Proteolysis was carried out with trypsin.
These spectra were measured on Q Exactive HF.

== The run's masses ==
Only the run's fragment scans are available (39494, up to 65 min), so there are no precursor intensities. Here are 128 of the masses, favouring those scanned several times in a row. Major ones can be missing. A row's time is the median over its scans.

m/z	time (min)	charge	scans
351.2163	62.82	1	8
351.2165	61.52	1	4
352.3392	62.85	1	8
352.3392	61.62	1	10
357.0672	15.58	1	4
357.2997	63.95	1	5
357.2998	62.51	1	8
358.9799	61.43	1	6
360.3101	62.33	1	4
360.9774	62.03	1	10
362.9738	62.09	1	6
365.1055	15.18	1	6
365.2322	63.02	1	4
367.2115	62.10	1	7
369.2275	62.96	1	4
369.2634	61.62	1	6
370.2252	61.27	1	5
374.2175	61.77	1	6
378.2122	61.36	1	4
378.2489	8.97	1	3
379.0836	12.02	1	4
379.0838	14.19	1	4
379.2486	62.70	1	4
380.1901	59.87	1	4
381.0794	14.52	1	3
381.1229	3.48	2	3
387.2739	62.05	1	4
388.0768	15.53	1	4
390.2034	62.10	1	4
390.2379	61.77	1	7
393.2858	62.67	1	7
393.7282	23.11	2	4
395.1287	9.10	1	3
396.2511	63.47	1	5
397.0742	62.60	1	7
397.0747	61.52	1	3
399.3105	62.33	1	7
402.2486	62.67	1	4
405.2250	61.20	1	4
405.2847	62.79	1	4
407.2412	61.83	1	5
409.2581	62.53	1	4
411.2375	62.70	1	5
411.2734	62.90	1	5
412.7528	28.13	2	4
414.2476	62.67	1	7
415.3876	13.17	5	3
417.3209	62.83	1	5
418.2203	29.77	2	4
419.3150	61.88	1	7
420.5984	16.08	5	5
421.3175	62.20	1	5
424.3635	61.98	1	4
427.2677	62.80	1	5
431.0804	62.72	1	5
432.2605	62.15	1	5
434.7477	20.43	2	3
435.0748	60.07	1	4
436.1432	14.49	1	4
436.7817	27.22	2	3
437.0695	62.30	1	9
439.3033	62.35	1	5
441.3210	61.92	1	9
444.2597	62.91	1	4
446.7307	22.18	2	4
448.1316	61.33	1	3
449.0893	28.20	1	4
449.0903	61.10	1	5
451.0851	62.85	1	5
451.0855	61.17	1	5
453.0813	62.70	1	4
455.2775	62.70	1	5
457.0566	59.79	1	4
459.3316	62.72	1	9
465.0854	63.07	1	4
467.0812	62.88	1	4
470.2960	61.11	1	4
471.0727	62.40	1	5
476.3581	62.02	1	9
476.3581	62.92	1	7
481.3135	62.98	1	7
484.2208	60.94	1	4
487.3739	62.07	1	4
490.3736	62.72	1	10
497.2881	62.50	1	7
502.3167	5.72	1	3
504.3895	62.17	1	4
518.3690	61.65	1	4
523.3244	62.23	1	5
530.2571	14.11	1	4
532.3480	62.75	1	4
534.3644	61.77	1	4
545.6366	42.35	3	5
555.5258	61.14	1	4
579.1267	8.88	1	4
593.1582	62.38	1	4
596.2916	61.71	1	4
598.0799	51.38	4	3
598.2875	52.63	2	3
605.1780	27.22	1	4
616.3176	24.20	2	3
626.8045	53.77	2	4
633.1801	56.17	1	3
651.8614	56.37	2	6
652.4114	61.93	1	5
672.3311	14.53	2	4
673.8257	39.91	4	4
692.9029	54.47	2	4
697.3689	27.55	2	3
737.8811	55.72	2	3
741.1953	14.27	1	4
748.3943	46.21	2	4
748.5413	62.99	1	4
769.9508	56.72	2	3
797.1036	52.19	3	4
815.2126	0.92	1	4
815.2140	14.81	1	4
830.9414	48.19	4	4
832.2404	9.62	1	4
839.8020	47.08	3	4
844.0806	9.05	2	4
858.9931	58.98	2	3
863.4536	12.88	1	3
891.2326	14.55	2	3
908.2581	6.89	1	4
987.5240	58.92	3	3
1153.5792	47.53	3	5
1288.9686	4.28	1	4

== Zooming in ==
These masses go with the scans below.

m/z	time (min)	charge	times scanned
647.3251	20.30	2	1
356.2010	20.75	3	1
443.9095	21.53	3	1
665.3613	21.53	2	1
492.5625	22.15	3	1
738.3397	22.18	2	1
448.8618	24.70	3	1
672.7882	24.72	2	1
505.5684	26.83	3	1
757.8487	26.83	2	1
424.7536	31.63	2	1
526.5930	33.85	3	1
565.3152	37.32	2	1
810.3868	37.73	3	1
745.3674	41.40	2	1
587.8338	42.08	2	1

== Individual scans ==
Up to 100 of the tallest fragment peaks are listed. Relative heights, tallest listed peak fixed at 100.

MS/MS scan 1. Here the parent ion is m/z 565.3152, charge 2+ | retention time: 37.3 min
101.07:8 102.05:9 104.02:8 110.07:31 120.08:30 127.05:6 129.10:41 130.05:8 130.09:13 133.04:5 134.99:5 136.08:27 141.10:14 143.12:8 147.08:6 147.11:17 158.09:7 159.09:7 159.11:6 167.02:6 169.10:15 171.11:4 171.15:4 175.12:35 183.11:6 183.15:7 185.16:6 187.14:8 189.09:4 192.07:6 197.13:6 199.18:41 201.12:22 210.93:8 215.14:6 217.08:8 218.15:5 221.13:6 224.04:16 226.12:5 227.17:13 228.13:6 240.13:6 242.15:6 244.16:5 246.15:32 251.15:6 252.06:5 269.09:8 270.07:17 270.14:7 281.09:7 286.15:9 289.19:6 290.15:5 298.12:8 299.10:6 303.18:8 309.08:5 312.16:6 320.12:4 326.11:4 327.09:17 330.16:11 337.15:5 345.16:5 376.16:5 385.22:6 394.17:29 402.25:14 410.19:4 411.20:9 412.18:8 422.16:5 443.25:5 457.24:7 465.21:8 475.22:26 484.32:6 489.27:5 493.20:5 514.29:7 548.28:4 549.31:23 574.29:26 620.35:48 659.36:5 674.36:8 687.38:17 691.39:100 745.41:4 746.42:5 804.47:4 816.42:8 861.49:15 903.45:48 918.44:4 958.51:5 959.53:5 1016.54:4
Assignments:
m/z 175.12: y1 +R
m/z 246.15: y2 +A
m/z 475.22: y5 +GGD
m/z 574.29: y6 +V
m/z 687.38: y7 +L
m/z 816.42: y8 +E
m/z 903.45: y9 +S
m/z 1016.54: y10 +L
m/z 227.17: b2 +LL
m/z 443.25: b4 +SE
m/z 158.09: y1-17
m/z 199.18: a2
m/z 312.16: internal-LSE-18
m/z 330.16: internal-LSE
m/z 102.05: E immonium
Possible peptides:
- LLSELVGGDAR (0.99)

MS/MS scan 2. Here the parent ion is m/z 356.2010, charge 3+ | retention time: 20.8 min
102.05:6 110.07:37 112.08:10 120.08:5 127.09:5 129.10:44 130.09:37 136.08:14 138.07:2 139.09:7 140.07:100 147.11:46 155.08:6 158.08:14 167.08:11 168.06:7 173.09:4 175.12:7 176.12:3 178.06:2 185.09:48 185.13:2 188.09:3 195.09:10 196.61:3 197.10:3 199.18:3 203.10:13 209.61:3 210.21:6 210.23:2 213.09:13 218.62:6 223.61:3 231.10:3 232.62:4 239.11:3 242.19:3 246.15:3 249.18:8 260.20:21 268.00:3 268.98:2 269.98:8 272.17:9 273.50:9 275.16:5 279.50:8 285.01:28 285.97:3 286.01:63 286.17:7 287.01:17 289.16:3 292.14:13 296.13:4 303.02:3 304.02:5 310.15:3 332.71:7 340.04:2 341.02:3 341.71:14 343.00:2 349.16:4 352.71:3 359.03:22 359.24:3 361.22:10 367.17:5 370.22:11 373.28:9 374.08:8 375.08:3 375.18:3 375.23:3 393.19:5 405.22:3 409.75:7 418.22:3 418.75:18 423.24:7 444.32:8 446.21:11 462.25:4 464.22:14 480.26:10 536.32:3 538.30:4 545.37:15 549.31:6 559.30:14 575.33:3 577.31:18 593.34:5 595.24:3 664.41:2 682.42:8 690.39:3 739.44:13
Assignments:
m/z 147.11: y1 +K
m/z 260.20: y2 +L
m/z 373.28: y3 +L
m/z 444.32: y4 +A
m/z 545.37: y5 +T
m/z 682.42: y6 +H
m/z 341.71: y6(2+)
m/z 739.44: y7 +G
m/z 370.22: y7(2+)
m/z 418.75: y8(2+) +P
m/z 279.50: y8(3+)
m/z 231.10: b2 +ET
m/z 129.10: y1-18
m/z 130.09: y1-17
m/z 242.19: y2-18
m/z 664.41: y6-18
m/z 332.71: y6-18(2+)
m/z 361.22: y7-18(2+)
m/z 409.75: y8-18(2+)
m/z 213.09: b2-18
m/z 102.05: a1
m/z 203.10: a2
m/z 286.17: internal-TAL
m/z 292.14: internal-PGH
m/z 296.13: internal-GHT
m/z 310.15: internal-HTA
m/z 367.17: internal-GHTA
m/z 393.19: internal-TPGH
m/z 423.24: internal-HTAL
m/z 464.22: internal-PGHTA
m/z 577.31: internal-PGHTAL
m/z 110.07: H immonium
Possible peptides:
- ETPGHTALLK (0.99)

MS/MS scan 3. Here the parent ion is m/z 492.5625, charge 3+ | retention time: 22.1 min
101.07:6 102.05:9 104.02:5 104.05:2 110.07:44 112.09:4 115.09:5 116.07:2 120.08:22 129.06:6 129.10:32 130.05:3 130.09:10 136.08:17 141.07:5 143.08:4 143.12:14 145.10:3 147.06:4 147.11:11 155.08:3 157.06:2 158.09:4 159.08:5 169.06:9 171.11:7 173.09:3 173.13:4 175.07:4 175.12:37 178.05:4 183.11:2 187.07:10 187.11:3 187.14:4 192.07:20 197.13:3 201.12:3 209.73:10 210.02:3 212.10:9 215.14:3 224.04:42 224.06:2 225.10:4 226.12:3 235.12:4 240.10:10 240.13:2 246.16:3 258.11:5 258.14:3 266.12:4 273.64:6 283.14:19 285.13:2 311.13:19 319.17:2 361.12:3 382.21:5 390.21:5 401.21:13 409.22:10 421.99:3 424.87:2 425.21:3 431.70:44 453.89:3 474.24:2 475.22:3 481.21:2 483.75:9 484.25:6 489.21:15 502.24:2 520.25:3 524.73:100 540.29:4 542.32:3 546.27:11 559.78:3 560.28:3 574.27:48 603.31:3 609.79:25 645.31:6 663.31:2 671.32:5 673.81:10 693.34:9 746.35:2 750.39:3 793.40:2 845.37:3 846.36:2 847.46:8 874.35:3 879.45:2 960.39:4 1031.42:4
Assignments:
m/z 175.12: y1 +R
m/z 401.21: y3 +PE
m/z 431.70: y6(2+) +C[+71.0371]MR
m/z 489.21: y7(2+) +D
m/z 524.73: y8(2+) +A
m/z 574.27: y9(2+) +V
m/z 609.79: y10(2+) +A
m/z 645.31: y11(2+) +A
m/z 673.81: y12(2+) +G
m/z 187.07: b2 +EG
m/z 258.11: b3 +A
m/z 158.09: y1-17
m/z 540.29: y4-17
m/z 671.32: y5-17
m/z 845.37: y6-17
m/z 960.39: y7-17
m/z 169.06: b2-18
m/z 240.10: b3-18
m/z 311.13: b4-18
m/z 102.05: a1
m/z 159.08: a2
m/z 101.07: internal-GA-28
m/z 115.09: internal-AA-28
m/z 129.06: internal-GA
m/z 143.08: internal-AA
m/z 143.12: internal-AV-28
m/z 171.11: internal-AV
m/z 361.12: internal-ADC[+71.0371]
m/z 104.05: M immonium
m/z 112.09: R-17 immonium
Possible peptides:
- EGAAVADC[+71.0371]MRPER (0.90)
Apparently also in the isolation window: LSHQQSVFHYAR/3 at m/z 491.58, with b2 201.12, y2 246.16, y3 409.22, y4 546.27, y5 693.34, y7 879.45

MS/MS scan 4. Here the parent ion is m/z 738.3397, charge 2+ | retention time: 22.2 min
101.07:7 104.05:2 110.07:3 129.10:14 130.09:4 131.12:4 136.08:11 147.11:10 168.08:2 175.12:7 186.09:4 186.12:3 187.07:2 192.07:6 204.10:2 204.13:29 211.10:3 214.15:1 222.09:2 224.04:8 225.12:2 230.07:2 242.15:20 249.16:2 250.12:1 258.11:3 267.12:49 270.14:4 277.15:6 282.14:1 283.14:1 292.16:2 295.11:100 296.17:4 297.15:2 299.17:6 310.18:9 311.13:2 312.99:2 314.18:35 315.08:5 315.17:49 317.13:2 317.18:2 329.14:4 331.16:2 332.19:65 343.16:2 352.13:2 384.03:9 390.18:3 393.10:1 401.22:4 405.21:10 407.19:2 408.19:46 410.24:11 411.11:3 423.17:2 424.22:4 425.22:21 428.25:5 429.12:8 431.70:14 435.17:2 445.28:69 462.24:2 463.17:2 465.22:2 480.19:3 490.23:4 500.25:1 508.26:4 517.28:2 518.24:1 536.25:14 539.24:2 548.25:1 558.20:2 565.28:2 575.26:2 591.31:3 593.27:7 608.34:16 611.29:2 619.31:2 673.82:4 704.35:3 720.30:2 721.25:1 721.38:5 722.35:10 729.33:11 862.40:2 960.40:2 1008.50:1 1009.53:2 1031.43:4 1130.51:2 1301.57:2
Same neutral mass as scan 3, at another charge and at about the same time. The peaks in common include scan 3's b2, b3, y1, y3, y6(2+) and y12(2+).
Assignments:
m/z 175.12: y1 +R
m/z 401.22: y3 +PE
m/z 862.40: y6 +C[+71.0371]MR
m/z 431.70: y6(2+)
m/z 673.82: y12(2+)
m/z 187.07: b2 +EG
m/z 258.11: b3 +A
m/z 329.14: b4 +A
m/z 1301.57: b12
m/z 960.40: y7-17
m/z 1031.43: y8-17
m/z 1130.51: y9-17
m/z 311.13: b4-18
m/z 729.33: p-18(2+)
m/z 104.05: M immonium
Possible peptides:
- EGAAVADC[+71.0371]MRPER (0.90)

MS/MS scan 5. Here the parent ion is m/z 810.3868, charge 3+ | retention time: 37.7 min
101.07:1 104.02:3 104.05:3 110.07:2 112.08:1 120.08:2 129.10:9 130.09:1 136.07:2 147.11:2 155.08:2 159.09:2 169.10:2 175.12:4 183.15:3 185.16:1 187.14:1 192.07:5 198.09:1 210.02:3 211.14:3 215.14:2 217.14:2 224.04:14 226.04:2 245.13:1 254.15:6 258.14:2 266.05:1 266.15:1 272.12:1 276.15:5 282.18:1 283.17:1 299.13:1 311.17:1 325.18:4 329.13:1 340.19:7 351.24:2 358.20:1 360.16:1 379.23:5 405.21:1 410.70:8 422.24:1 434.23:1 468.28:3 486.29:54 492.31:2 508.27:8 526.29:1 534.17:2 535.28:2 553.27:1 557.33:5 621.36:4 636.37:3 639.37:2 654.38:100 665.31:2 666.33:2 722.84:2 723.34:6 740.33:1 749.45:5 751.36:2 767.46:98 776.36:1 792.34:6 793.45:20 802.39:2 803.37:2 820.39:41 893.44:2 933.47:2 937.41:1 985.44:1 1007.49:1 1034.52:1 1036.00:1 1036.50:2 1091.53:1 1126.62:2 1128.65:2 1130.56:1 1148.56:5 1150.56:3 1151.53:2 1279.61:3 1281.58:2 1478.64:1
Assignments:
m/z 175.12: y1 +R
m/z 434.23: y4 +TGT
m/z 535.28: y5 +T
m/z 666.33: y6 +M
m/z 723.34: y7 +G
m/z 820.39: y8 +P
m/z 410.70: y8(2+)
m/z 933.47: y9 +I
m/z 1034.52: y10 +T
m/z 1148.56: y12 +GG
m/z 1279.61: y13 +M
m/z 1281.58: b12
m/z 802.39: y8-18
m/z 803.37: y8-17
m/z 1130.56: y12-18
m/z 1478.64: b15-18
m/z 740.33: b15-17(2+)
m/z 101.07: Q immonium
m/z 104.05: M immonium
Possible peptides:
- MKDGTSTSQTLMGGTIPGMTTGTR (0.90)

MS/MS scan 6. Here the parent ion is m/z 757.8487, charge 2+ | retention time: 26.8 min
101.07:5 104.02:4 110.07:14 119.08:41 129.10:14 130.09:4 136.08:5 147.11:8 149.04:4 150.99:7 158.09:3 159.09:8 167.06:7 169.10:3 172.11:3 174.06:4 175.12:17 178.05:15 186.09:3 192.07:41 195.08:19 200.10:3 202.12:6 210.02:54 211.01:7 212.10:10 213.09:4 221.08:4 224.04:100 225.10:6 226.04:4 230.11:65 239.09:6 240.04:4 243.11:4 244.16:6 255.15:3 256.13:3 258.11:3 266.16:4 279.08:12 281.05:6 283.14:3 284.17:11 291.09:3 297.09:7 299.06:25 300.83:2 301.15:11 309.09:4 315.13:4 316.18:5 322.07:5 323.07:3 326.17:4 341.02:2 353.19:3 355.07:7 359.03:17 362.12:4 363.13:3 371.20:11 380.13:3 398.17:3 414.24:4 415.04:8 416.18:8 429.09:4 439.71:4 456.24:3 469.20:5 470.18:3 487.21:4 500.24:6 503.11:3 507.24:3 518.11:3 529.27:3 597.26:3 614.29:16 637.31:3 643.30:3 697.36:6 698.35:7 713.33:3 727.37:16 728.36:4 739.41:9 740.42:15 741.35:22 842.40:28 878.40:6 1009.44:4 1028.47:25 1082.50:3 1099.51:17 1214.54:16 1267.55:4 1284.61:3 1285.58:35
Assignments:
m/z 147.11: y1 +K
m/z 284.17: y2 +H
m/z 371.20: y3 +S
m/z 500.24: y4 +E
m/z 614.29: y5 +N
m/z 727.37: y6 +I
m/z 842.40: y7 +D
m/z 1028.47: y8 +W
m/z 1099.51: y9 +A
m/z 1214.54: y10 +D
m/z 1285.58: y11 +A
m/z 230.11: b2 +TQ
m/z 301.15: b3 +A
m/z 416.18: b4 +D
m/z 487.21: b5 +A
m/z 129.10: y1-18
m/z 130.09: y1-17
m/z 266.16: y2-18
m/z 353.19: y3-18
m/z 597.26: y5-17
m/z 1082.50: y9-17
m/z 1267.55: y11-18
m/z 212.10: b2-18
m/z 213.09: b2-17
m/z 283.14: b3-18
m/z 398.17: b4-18
m/z 469.20: b5-18
m/z 470.18: b5-17
m/z 202.12: a2
m/z 258.11: internal-ADA
m/z 315.13: internal-QAD
m/z 101.07: Q immonium
m/z 110.07: H immonium
m/z 159.09: W immonium
Possible peptides:
- TQADAWDINESHK (0.99)

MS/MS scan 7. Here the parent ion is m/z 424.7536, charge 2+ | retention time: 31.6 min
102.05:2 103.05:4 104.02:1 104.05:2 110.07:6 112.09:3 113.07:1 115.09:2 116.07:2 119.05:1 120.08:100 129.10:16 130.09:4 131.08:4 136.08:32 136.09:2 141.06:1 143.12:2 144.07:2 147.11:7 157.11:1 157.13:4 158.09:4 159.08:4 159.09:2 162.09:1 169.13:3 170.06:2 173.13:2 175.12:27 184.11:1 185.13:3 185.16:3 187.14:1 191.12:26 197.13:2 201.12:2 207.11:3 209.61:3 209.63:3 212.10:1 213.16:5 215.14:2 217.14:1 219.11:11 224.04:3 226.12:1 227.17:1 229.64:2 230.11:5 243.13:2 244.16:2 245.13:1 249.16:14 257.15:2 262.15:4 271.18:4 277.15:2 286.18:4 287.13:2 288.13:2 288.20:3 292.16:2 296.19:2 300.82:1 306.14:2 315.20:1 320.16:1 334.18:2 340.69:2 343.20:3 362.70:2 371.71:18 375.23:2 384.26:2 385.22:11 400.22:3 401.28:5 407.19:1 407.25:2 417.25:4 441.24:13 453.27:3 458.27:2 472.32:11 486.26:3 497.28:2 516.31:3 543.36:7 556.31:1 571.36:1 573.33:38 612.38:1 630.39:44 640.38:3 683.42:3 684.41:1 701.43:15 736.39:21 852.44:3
Assignments:
m/z 175.12: y1 +R
m/z 288.20: y2 +I
m/z 401.28: y3 +L
m/z 472.32: y4 +A
m/z 543.36: y5 +A
m/z 630.39: y6 +S
m/z 701.43: y7 +A
m/z 219.11: b2 +FA
m/z 306.14: b3 +S
m/z 157.11: y1-18
m/z 158.09: y1-17
m/z 271.18: y2-17
m/z 384.26: y3-17
m/z 612.38: y6-18
m/z 683.42: y7-18
m/z 288.13: b3-18
m/z 191.12: a2
m/z 131.08: internal-AS-28
m/z 141.06: internal-AS-18
m/z 157.13: internal-AL-28
m/z 159.08: internal-AS
m/z 185.13: internal-AL
m/z 212.10: internal-ASA-18
m/z 227.17: internal-LI
m/z 230.11: internal-ASA
m/z 343.20: internal-SAAL
m/z 112.09: R-17 immonium
m/z 120.08: F immonium
Possible peptides:
- FASAALIR (0.99)

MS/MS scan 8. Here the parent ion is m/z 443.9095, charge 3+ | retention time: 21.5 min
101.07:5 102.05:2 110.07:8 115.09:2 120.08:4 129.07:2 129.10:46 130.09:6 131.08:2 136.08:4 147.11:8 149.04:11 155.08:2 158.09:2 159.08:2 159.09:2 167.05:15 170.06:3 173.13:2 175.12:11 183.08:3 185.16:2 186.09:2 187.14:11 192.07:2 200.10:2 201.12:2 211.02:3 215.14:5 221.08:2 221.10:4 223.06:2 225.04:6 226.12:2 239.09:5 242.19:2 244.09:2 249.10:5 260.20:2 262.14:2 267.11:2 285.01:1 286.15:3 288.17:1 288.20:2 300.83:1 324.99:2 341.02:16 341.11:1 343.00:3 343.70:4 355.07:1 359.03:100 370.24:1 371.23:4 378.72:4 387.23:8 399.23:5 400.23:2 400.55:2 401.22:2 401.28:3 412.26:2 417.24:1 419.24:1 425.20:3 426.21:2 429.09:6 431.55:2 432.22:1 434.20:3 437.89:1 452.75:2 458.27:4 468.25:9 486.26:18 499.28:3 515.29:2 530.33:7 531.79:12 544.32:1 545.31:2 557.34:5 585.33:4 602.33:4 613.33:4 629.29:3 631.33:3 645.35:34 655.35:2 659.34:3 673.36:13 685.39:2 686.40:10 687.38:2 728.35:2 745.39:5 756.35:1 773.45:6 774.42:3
Assignments:
m/z 147.11: y1 +K
m/z 260.20: y2 +I
m/z 631.33: y5 +DQQ
m/z 745.39: y6 +N
m/z 286.15: b2 +RE
m/z 399.23: b3 +L
m/z 486.26: b4 +S
m/z 585.33: b5 +V
m/z 129.10: y1-18
m/z 130.09: y1-17
m/z 242.19: y2-18
m/z 370.24: y3-18
m/z 371.23: y3-17
m/z 499.28: y4-17
m/z 613.33: y5-18
m/z 728.35: y6-17
m/z 468.25: b4-18
m/z 458.27: a4
m/z 557.34: a5
m/z 101.07: Q immonium
m/z 102.05: E immonium
Possible peptides:
- RELSVNDQQIK (0.90)

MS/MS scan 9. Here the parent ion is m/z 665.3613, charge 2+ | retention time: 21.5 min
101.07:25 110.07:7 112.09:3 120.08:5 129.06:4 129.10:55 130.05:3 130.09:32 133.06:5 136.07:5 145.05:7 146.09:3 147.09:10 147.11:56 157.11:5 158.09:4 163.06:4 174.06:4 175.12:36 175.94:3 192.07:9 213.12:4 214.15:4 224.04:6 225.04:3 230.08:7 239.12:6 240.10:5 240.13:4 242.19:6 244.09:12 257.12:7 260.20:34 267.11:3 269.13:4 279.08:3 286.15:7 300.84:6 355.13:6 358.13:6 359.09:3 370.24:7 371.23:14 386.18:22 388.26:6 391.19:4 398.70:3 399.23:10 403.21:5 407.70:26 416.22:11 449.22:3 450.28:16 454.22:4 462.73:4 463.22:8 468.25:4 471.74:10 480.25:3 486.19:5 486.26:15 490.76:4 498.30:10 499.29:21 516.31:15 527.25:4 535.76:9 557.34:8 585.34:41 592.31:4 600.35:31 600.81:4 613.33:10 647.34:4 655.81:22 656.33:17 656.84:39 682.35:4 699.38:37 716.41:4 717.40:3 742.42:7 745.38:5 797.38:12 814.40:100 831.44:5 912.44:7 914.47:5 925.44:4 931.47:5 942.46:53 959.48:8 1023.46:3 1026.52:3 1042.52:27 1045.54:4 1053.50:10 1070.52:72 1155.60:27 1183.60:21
The same neutral mass as scan 8, at another charge and at about the same time. The peaks in common include scan 8's b2, b3, b4, b5, y1, y2 and y6.
Assignments:
m/z 147.11: y1 +K
m/z 260.20: y2 +I
m/z 388.26: y3 +Q
m/z 516.31: y4 +Q
m/z 745.38: y6 +ND
m/z 931.47: y8 +SV
m/z 286.15: b2 +RE
m/z 399.23: b3 +L
m/z 486.26: b4 +S
m/z 585.34: b5 +V
m/z 699.38: b6 +N
m/z 814.40: b7 +D
m/z 407.70: b7(2+)
m/z 942.46: b8 +Q
m/z 471.74: b8(2+)
m/z 1070.52: b9 +Q
m/z 535.76: b9(2+)
m/z 1183.60: b10 +I
m/z 592.31: b10(2+)
m/z 129.10: y1-18
m/z 130.09: y1-17
m/z 242.19: y2-18
m/z 370.24: y3-18
m/z 371.23: y3-17
m/z 498.30: y4-18
m/z 499.29: y4-17
m/z 613.33: y5-18
m/z 1155.60: y10-18
m/z 269.13: b2-17
m/z 468.25: b4-18
m/z 682.35: b6-17
m/z 797.38: b7-17
m/z 398.70: b7-18(2+)
m/z 925.44: b8-17
m/z 462.73: b8-18(2+)
m/z 463.22: b8-17(2+)
m/z 1053.50: b9-17
m/z 527.25: b9-17(2+)
m/z 557.34: a5
m/z 914.47: a8
m/z 1042.52: a9
m/z 656.84: p-17(2+)
m/z 230.08: internal-ND
m/z 244.09: internal-DQ
m/z 257.12: internal-QQ
m/z 358.13: internal-NDQ
m/z 486.19: internal-NDQQ
m/z 101.07: Q immonium
m/z 112.09: R-17 immonium
Possible peptides:
- RELSVNDQQIK (0.99)

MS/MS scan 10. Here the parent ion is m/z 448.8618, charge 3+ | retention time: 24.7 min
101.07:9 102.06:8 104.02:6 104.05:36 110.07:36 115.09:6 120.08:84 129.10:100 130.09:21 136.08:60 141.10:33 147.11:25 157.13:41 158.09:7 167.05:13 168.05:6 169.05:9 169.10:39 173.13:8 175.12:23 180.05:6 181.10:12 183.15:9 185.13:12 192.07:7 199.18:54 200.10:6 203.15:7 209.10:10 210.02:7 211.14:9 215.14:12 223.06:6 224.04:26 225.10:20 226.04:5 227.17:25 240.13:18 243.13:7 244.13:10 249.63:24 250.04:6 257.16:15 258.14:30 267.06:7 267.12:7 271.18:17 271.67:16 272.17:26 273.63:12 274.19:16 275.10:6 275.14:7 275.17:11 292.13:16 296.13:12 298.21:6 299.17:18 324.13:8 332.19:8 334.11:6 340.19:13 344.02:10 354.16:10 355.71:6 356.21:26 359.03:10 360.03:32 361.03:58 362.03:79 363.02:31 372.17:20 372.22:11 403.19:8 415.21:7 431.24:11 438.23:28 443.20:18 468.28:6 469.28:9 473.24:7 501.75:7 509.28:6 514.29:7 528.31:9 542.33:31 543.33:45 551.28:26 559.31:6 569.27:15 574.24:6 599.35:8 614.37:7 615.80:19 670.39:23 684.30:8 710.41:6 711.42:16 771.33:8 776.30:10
Assignments:
m/z 147.11: y1 +K
m/z 275.17: y2 +Q
m/z 438.23: y3 +Y
m/z 569.27: y4 +M
m/z 684.30: y5 +D
m/z 771.33: y6 +S
m/z 372.17: b3 +FSH
m/z 443.20: b4 +A
m/z 574.24: b5 +M
m/z 776.30: b7 +SD
m/z 129.10: y1-18
m/z 130.09: y1-17
m/z 257.16: y2-18
m/z 258.14: y2-17
m/z 354.16: b3-18
m/z 415.21: a4
m/z 296.13: internal-SHA
m/z 334.11: internal-MSD
m/z 101.07: Q immonium
m/z 104.05: M immonium
m/z 110.07: H immonium
m/z 120.08: F immonium
m/z 136.08: Y immonium
Possible peptides:
- FSHAMSDMYQK (0.99)

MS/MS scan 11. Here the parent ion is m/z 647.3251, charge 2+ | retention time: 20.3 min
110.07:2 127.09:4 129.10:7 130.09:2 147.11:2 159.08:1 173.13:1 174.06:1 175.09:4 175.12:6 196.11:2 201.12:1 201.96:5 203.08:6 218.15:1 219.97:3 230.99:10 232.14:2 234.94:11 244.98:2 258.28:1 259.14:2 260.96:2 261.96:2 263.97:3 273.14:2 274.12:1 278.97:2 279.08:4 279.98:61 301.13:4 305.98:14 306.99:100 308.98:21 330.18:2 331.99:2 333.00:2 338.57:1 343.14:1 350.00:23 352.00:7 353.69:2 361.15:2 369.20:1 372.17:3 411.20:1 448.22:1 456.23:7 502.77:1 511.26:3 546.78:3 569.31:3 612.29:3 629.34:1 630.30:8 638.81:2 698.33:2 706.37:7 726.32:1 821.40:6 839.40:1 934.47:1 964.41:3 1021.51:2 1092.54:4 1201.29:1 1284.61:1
Assignments: nothing assigned
Possible peptides: no peptide assigned

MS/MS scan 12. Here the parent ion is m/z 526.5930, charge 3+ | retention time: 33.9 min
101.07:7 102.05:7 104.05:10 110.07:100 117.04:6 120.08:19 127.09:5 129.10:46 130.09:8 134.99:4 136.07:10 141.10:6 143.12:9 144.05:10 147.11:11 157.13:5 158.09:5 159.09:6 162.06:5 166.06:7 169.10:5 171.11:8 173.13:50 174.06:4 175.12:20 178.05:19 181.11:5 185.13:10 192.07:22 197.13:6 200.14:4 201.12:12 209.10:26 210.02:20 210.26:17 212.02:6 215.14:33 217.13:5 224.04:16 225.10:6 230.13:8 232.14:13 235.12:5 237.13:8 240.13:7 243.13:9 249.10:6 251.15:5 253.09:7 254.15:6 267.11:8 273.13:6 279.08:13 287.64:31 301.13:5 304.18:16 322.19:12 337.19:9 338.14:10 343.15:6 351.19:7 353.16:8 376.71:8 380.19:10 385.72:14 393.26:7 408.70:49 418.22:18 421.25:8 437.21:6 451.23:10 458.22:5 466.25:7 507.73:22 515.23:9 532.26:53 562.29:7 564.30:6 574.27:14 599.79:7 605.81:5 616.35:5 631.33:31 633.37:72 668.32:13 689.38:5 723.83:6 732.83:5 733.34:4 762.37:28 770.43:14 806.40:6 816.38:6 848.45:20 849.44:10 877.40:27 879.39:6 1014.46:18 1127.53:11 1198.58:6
Assignments:
m/z 175.12: y1 +R
m/z 232.14: y2 +G
m/z 418.22: y3 +W
m/z 532.26: y4 +N
m/z 631.33: y5 +V
m/z 762.37: y6 +M
m/z 877.40: y7 +D
m/z 1014.46: y8 +H
m/z 507.73: y8(2+)
m/z 1127.53: y9 +L
m/z 1198.58: y10 +A
m/z 599.79: y10(2+)
m/z 668.32: y11(2+) +H
m/z 243.13: b2 +LE
m/z 380.19: b3 +H
m/z 451.23: b4 +A
m/z 351.19: b6(2+) +LH
m/z 408.70: b7(2+) +D
m/z 158.09: y1-17
m/z 515.23: y4-17
m/z 723.83: y12-18(2+)
m/z 215.14: a2
m/z 322.19: internal-HAL
m/z 338.14: internal-EHA
m/z 437.21: internal-ALHD
m/z 102.05: E immonium
m/z 104.05: M immonium
m/z 110.07: H immonium
m/z 159.09: W immonium
Possible peptides:
- LEHALHDMVNWGR (0.99)

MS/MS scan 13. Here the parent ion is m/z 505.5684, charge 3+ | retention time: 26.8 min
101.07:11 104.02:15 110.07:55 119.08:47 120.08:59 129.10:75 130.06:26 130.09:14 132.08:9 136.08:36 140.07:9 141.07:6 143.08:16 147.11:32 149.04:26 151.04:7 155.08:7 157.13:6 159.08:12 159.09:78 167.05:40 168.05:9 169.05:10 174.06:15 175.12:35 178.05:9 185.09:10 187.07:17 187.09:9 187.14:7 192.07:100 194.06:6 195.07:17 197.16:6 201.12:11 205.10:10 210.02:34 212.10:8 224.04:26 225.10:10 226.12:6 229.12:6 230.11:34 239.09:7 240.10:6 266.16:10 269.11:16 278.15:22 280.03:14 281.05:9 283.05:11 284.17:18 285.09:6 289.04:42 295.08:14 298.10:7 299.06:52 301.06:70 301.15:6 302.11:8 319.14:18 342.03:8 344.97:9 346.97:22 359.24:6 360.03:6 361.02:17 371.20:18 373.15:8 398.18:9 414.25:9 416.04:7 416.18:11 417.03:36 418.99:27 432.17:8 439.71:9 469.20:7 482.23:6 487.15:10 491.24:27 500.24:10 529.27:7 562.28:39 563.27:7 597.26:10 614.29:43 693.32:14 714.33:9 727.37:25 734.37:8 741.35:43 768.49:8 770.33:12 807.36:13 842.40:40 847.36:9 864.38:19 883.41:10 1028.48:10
The same neutral mass as scan 6, in a different charge state and at about the same time. Recurring here: that scan's y1, y2, y3, y4, y5, y6, y7 and y8.
Assignments:
m/z 147.11: y1 +K
m/z 284.17: y2 +H
m/z 371.20: y3 +S
m/z 500.24: y4 +E
m/z 614.29: y5 +N
m/z 727.37: y6 +I
m/z 842.40: y7 +D
m/z 1028.48: y8 +W
m/z 230.11: b2 +TQ
m/z 301.15: b3 +A
m/z 129.10: y1-18
m/z 130.09: y1-17
m/z 266.16: y2-18
m/z 482.23: y4-18
m/z 597.26: y5-17
m/z 212.10: b2-18
m/z 469.20: b5-18
m/z 373.15: internal-DAW
m/z 101.07: Q immonium
m/z 110.07: H immonium
m/z 159.09: W immonium
Possible peptides:
- TQADAWDINESHK (0.99)

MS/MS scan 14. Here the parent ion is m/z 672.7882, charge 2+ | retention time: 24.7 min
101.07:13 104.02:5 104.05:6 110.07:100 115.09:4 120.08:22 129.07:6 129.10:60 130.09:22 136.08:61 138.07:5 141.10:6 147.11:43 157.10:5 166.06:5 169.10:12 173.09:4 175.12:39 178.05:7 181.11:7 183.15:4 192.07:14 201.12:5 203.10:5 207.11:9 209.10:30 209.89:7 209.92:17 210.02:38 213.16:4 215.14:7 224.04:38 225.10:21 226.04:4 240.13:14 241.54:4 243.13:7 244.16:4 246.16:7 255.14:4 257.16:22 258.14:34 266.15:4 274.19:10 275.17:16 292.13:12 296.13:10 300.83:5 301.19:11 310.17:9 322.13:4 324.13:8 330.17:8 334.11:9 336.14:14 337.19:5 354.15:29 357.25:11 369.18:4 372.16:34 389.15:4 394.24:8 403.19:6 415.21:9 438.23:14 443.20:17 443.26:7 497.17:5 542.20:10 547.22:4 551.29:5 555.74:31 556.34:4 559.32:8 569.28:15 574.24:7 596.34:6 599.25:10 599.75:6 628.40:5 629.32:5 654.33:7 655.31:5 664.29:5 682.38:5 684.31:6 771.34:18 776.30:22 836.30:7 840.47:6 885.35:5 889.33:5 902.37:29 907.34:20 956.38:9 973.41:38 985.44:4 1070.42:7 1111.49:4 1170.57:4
Same neutral mass as scan 10, at another charge and at about the same time. The peaks in common include that scan's b5, b7, y1, y2, y3, y4, y5 and y6.
Assignments:
m/z 147.11: y1 +K
m/z 275.17: y2 +Q
m/z 438.23: y3 +Y
m/z 569.28: y4 +M
m/z 684.31: y5 +D
m/z 771.34: y6 +S
m/z 902.37: y7 +M
m/z 973.41: y8 +A
m/z 555.74: y9(2+) +H
m/z 599.25: y10(2+) +S
m/z 372.16: b3 +FSH
m/z 443.20: b4 +A
m/z 574.24: b5 +M
m/z 776.30: b7 +SD
m/z 907.34: b8 +M
m/z 129.10: y1-18
m/z 130.09: y1-17
m/z 257.16: y2-18
m/z 258.14: y2-17
m/z 885.35: y7-17
m/z 956.38: y8-17
m/z 547.22: y9-17(2+)
m/z 354.15: b3-18
m/z 322.13: b6-18(2+)
m/z 889.33: b8-18
m/z 207.11: a2
m/z 415.21: a4
m/z 209.10: internal-HA
m/z 225.10: internal-SH
m/z 292.13: internal-YQ
m/z 296.13: internal-SHA
m/z 334.11: internal-MSD
m/z 497.17: internal-SDMY
m/z 101.07: Q immonium
m/z 104.05: M immonium
m/z 110.07: H immonium
m/z 120.08: F immonium
m/z 136.08: Y immonium
Possible peptides:
- FSHAMSDMYQK (0.99)

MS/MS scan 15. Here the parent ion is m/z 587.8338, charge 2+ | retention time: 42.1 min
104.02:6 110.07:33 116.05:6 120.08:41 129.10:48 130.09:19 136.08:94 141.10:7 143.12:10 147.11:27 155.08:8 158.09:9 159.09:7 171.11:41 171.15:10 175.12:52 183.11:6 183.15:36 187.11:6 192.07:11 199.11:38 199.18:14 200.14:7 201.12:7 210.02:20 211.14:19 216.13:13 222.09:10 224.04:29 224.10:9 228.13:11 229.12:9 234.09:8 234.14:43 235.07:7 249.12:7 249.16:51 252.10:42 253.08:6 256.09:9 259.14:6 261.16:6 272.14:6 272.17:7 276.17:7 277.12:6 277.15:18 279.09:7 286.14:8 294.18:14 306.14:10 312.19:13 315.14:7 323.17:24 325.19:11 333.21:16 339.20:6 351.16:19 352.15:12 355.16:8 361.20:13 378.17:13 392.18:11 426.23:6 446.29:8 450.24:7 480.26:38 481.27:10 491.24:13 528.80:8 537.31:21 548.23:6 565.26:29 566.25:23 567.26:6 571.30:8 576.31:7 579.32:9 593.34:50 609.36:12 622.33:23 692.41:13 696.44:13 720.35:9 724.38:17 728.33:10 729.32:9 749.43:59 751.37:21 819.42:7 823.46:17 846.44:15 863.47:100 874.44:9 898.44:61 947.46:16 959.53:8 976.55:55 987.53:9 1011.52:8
Assignments:
m/z 175.12: y1 +R
m/z 276.17: y2 +T
m/z 480.26: y4 +GF
m/z 593.34: y5 +I
m/z 692.41: y6 +V
m/z 749.43: y7 +G
m/z 863.47: y8 +N
m/z 976.55: y9 +L
m/z 537.31: y10(2+) +P
m/z 199.11: b2 +TP
m/z 312.19: b3 +L
m/z 426.23: b4 +N
m/z 158.09: y1-17
m/z 259.14: y2-17
m/z 576.31: y5-17
m/z 846.44: y8-17
m/z 959.53: y9-17
m/z 528.80: y10-17(2+)
m/z 294.18: b3-18
m/z 171.11: a2
m/z 579.32: p-17(2+)
m/z 306.14: internal-GFT
m/z 325.19: internal-PLN
m/z 120.08: F immonium
Possible peptides:
- TPLNGVIGFTR (0.99)
Apparently also in the isolation window: YLFENYAVR/2 at m/z 587.80, with b2 277.15, y5 622.33, y6 751.37, y7 898.44, y8 1011.52

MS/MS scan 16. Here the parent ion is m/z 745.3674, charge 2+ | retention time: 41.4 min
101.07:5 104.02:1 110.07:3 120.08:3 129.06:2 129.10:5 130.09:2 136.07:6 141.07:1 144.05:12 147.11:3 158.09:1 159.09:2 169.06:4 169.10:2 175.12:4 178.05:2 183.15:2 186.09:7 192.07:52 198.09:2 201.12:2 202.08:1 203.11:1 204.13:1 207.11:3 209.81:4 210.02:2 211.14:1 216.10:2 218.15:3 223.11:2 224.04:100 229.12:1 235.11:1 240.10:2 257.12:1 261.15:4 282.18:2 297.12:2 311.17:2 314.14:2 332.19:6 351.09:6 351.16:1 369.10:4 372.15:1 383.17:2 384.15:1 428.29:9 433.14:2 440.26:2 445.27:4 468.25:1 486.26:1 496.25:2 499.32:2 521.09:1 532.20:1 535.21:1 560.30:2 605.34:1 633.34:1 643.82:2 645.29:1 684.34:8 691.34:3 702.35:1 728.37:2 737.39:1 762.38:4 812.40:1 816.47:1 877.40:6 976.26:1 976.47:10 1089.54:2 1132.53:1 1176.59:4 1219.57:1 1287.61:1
Assignments:
m/z 147.11: y1 +K
m/z 204.13: y2 +G
m/z 261.15: y3 +G
m/z 332.19: y4 +A
m/z 445.27: y5 +I
m/z 560.30: y6 +D
m/z 691.34: y7 +M
m/z 762.38: y8 +A
m/z 877.40: y9 +D
m/z 976.47: y10 +V
m/z 1089.54: y11 +I
m/z 1176.59: y12 +S
m/z 186.09: b2 +GQ
m/z 314.14: b3 +Q
m/z 129.10: y1-18
m/z 130.09: y1-17
m/z 1287.61: y13-17
m/z 643.82: y13-18(2+)
m/z 169.06: b2-17
m/z 297.12: b3-17
m/z 383.17: b4-18
m/z 384.15: b4-17
m/z 496.25: b5-18
m/z 158.09: a2
m/z 433.14: internal-DAMD
m/z 101.07: Q immonium
Possible peptides:
- GQQSIVDAMDIAGGK (0.99)

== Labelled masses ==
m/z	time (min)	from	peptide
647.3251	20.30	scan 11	no label
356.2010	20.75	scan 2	ETPGHTALLK
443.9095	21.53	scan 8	RELSVNDQQIK
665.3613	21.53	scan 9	RELSVNDQQIK
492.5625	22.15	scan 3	EGAAVADC[+71.0371]MRPER
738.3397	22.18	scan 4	EGAAVADC[+71.0371]MRPER
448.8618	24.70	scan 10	FSHAMSDMYQK
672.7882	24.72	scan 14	FSHAMSDMYQK
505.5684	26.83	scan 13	TQADAWDINESHK
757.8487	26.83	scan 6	TQADAWDINESHK
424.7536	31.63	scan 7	FASAALIR
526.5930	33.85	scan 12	LEHALHDMVNWGR
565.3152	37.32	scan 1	LLSELVGGDAR
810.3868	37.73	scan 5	MKDGTSTSQTLMGGTIPGMTTGTR
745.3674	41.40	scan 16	GQQSIVDAMDIAGGK
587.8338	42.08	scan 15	TPLNGVIGFTR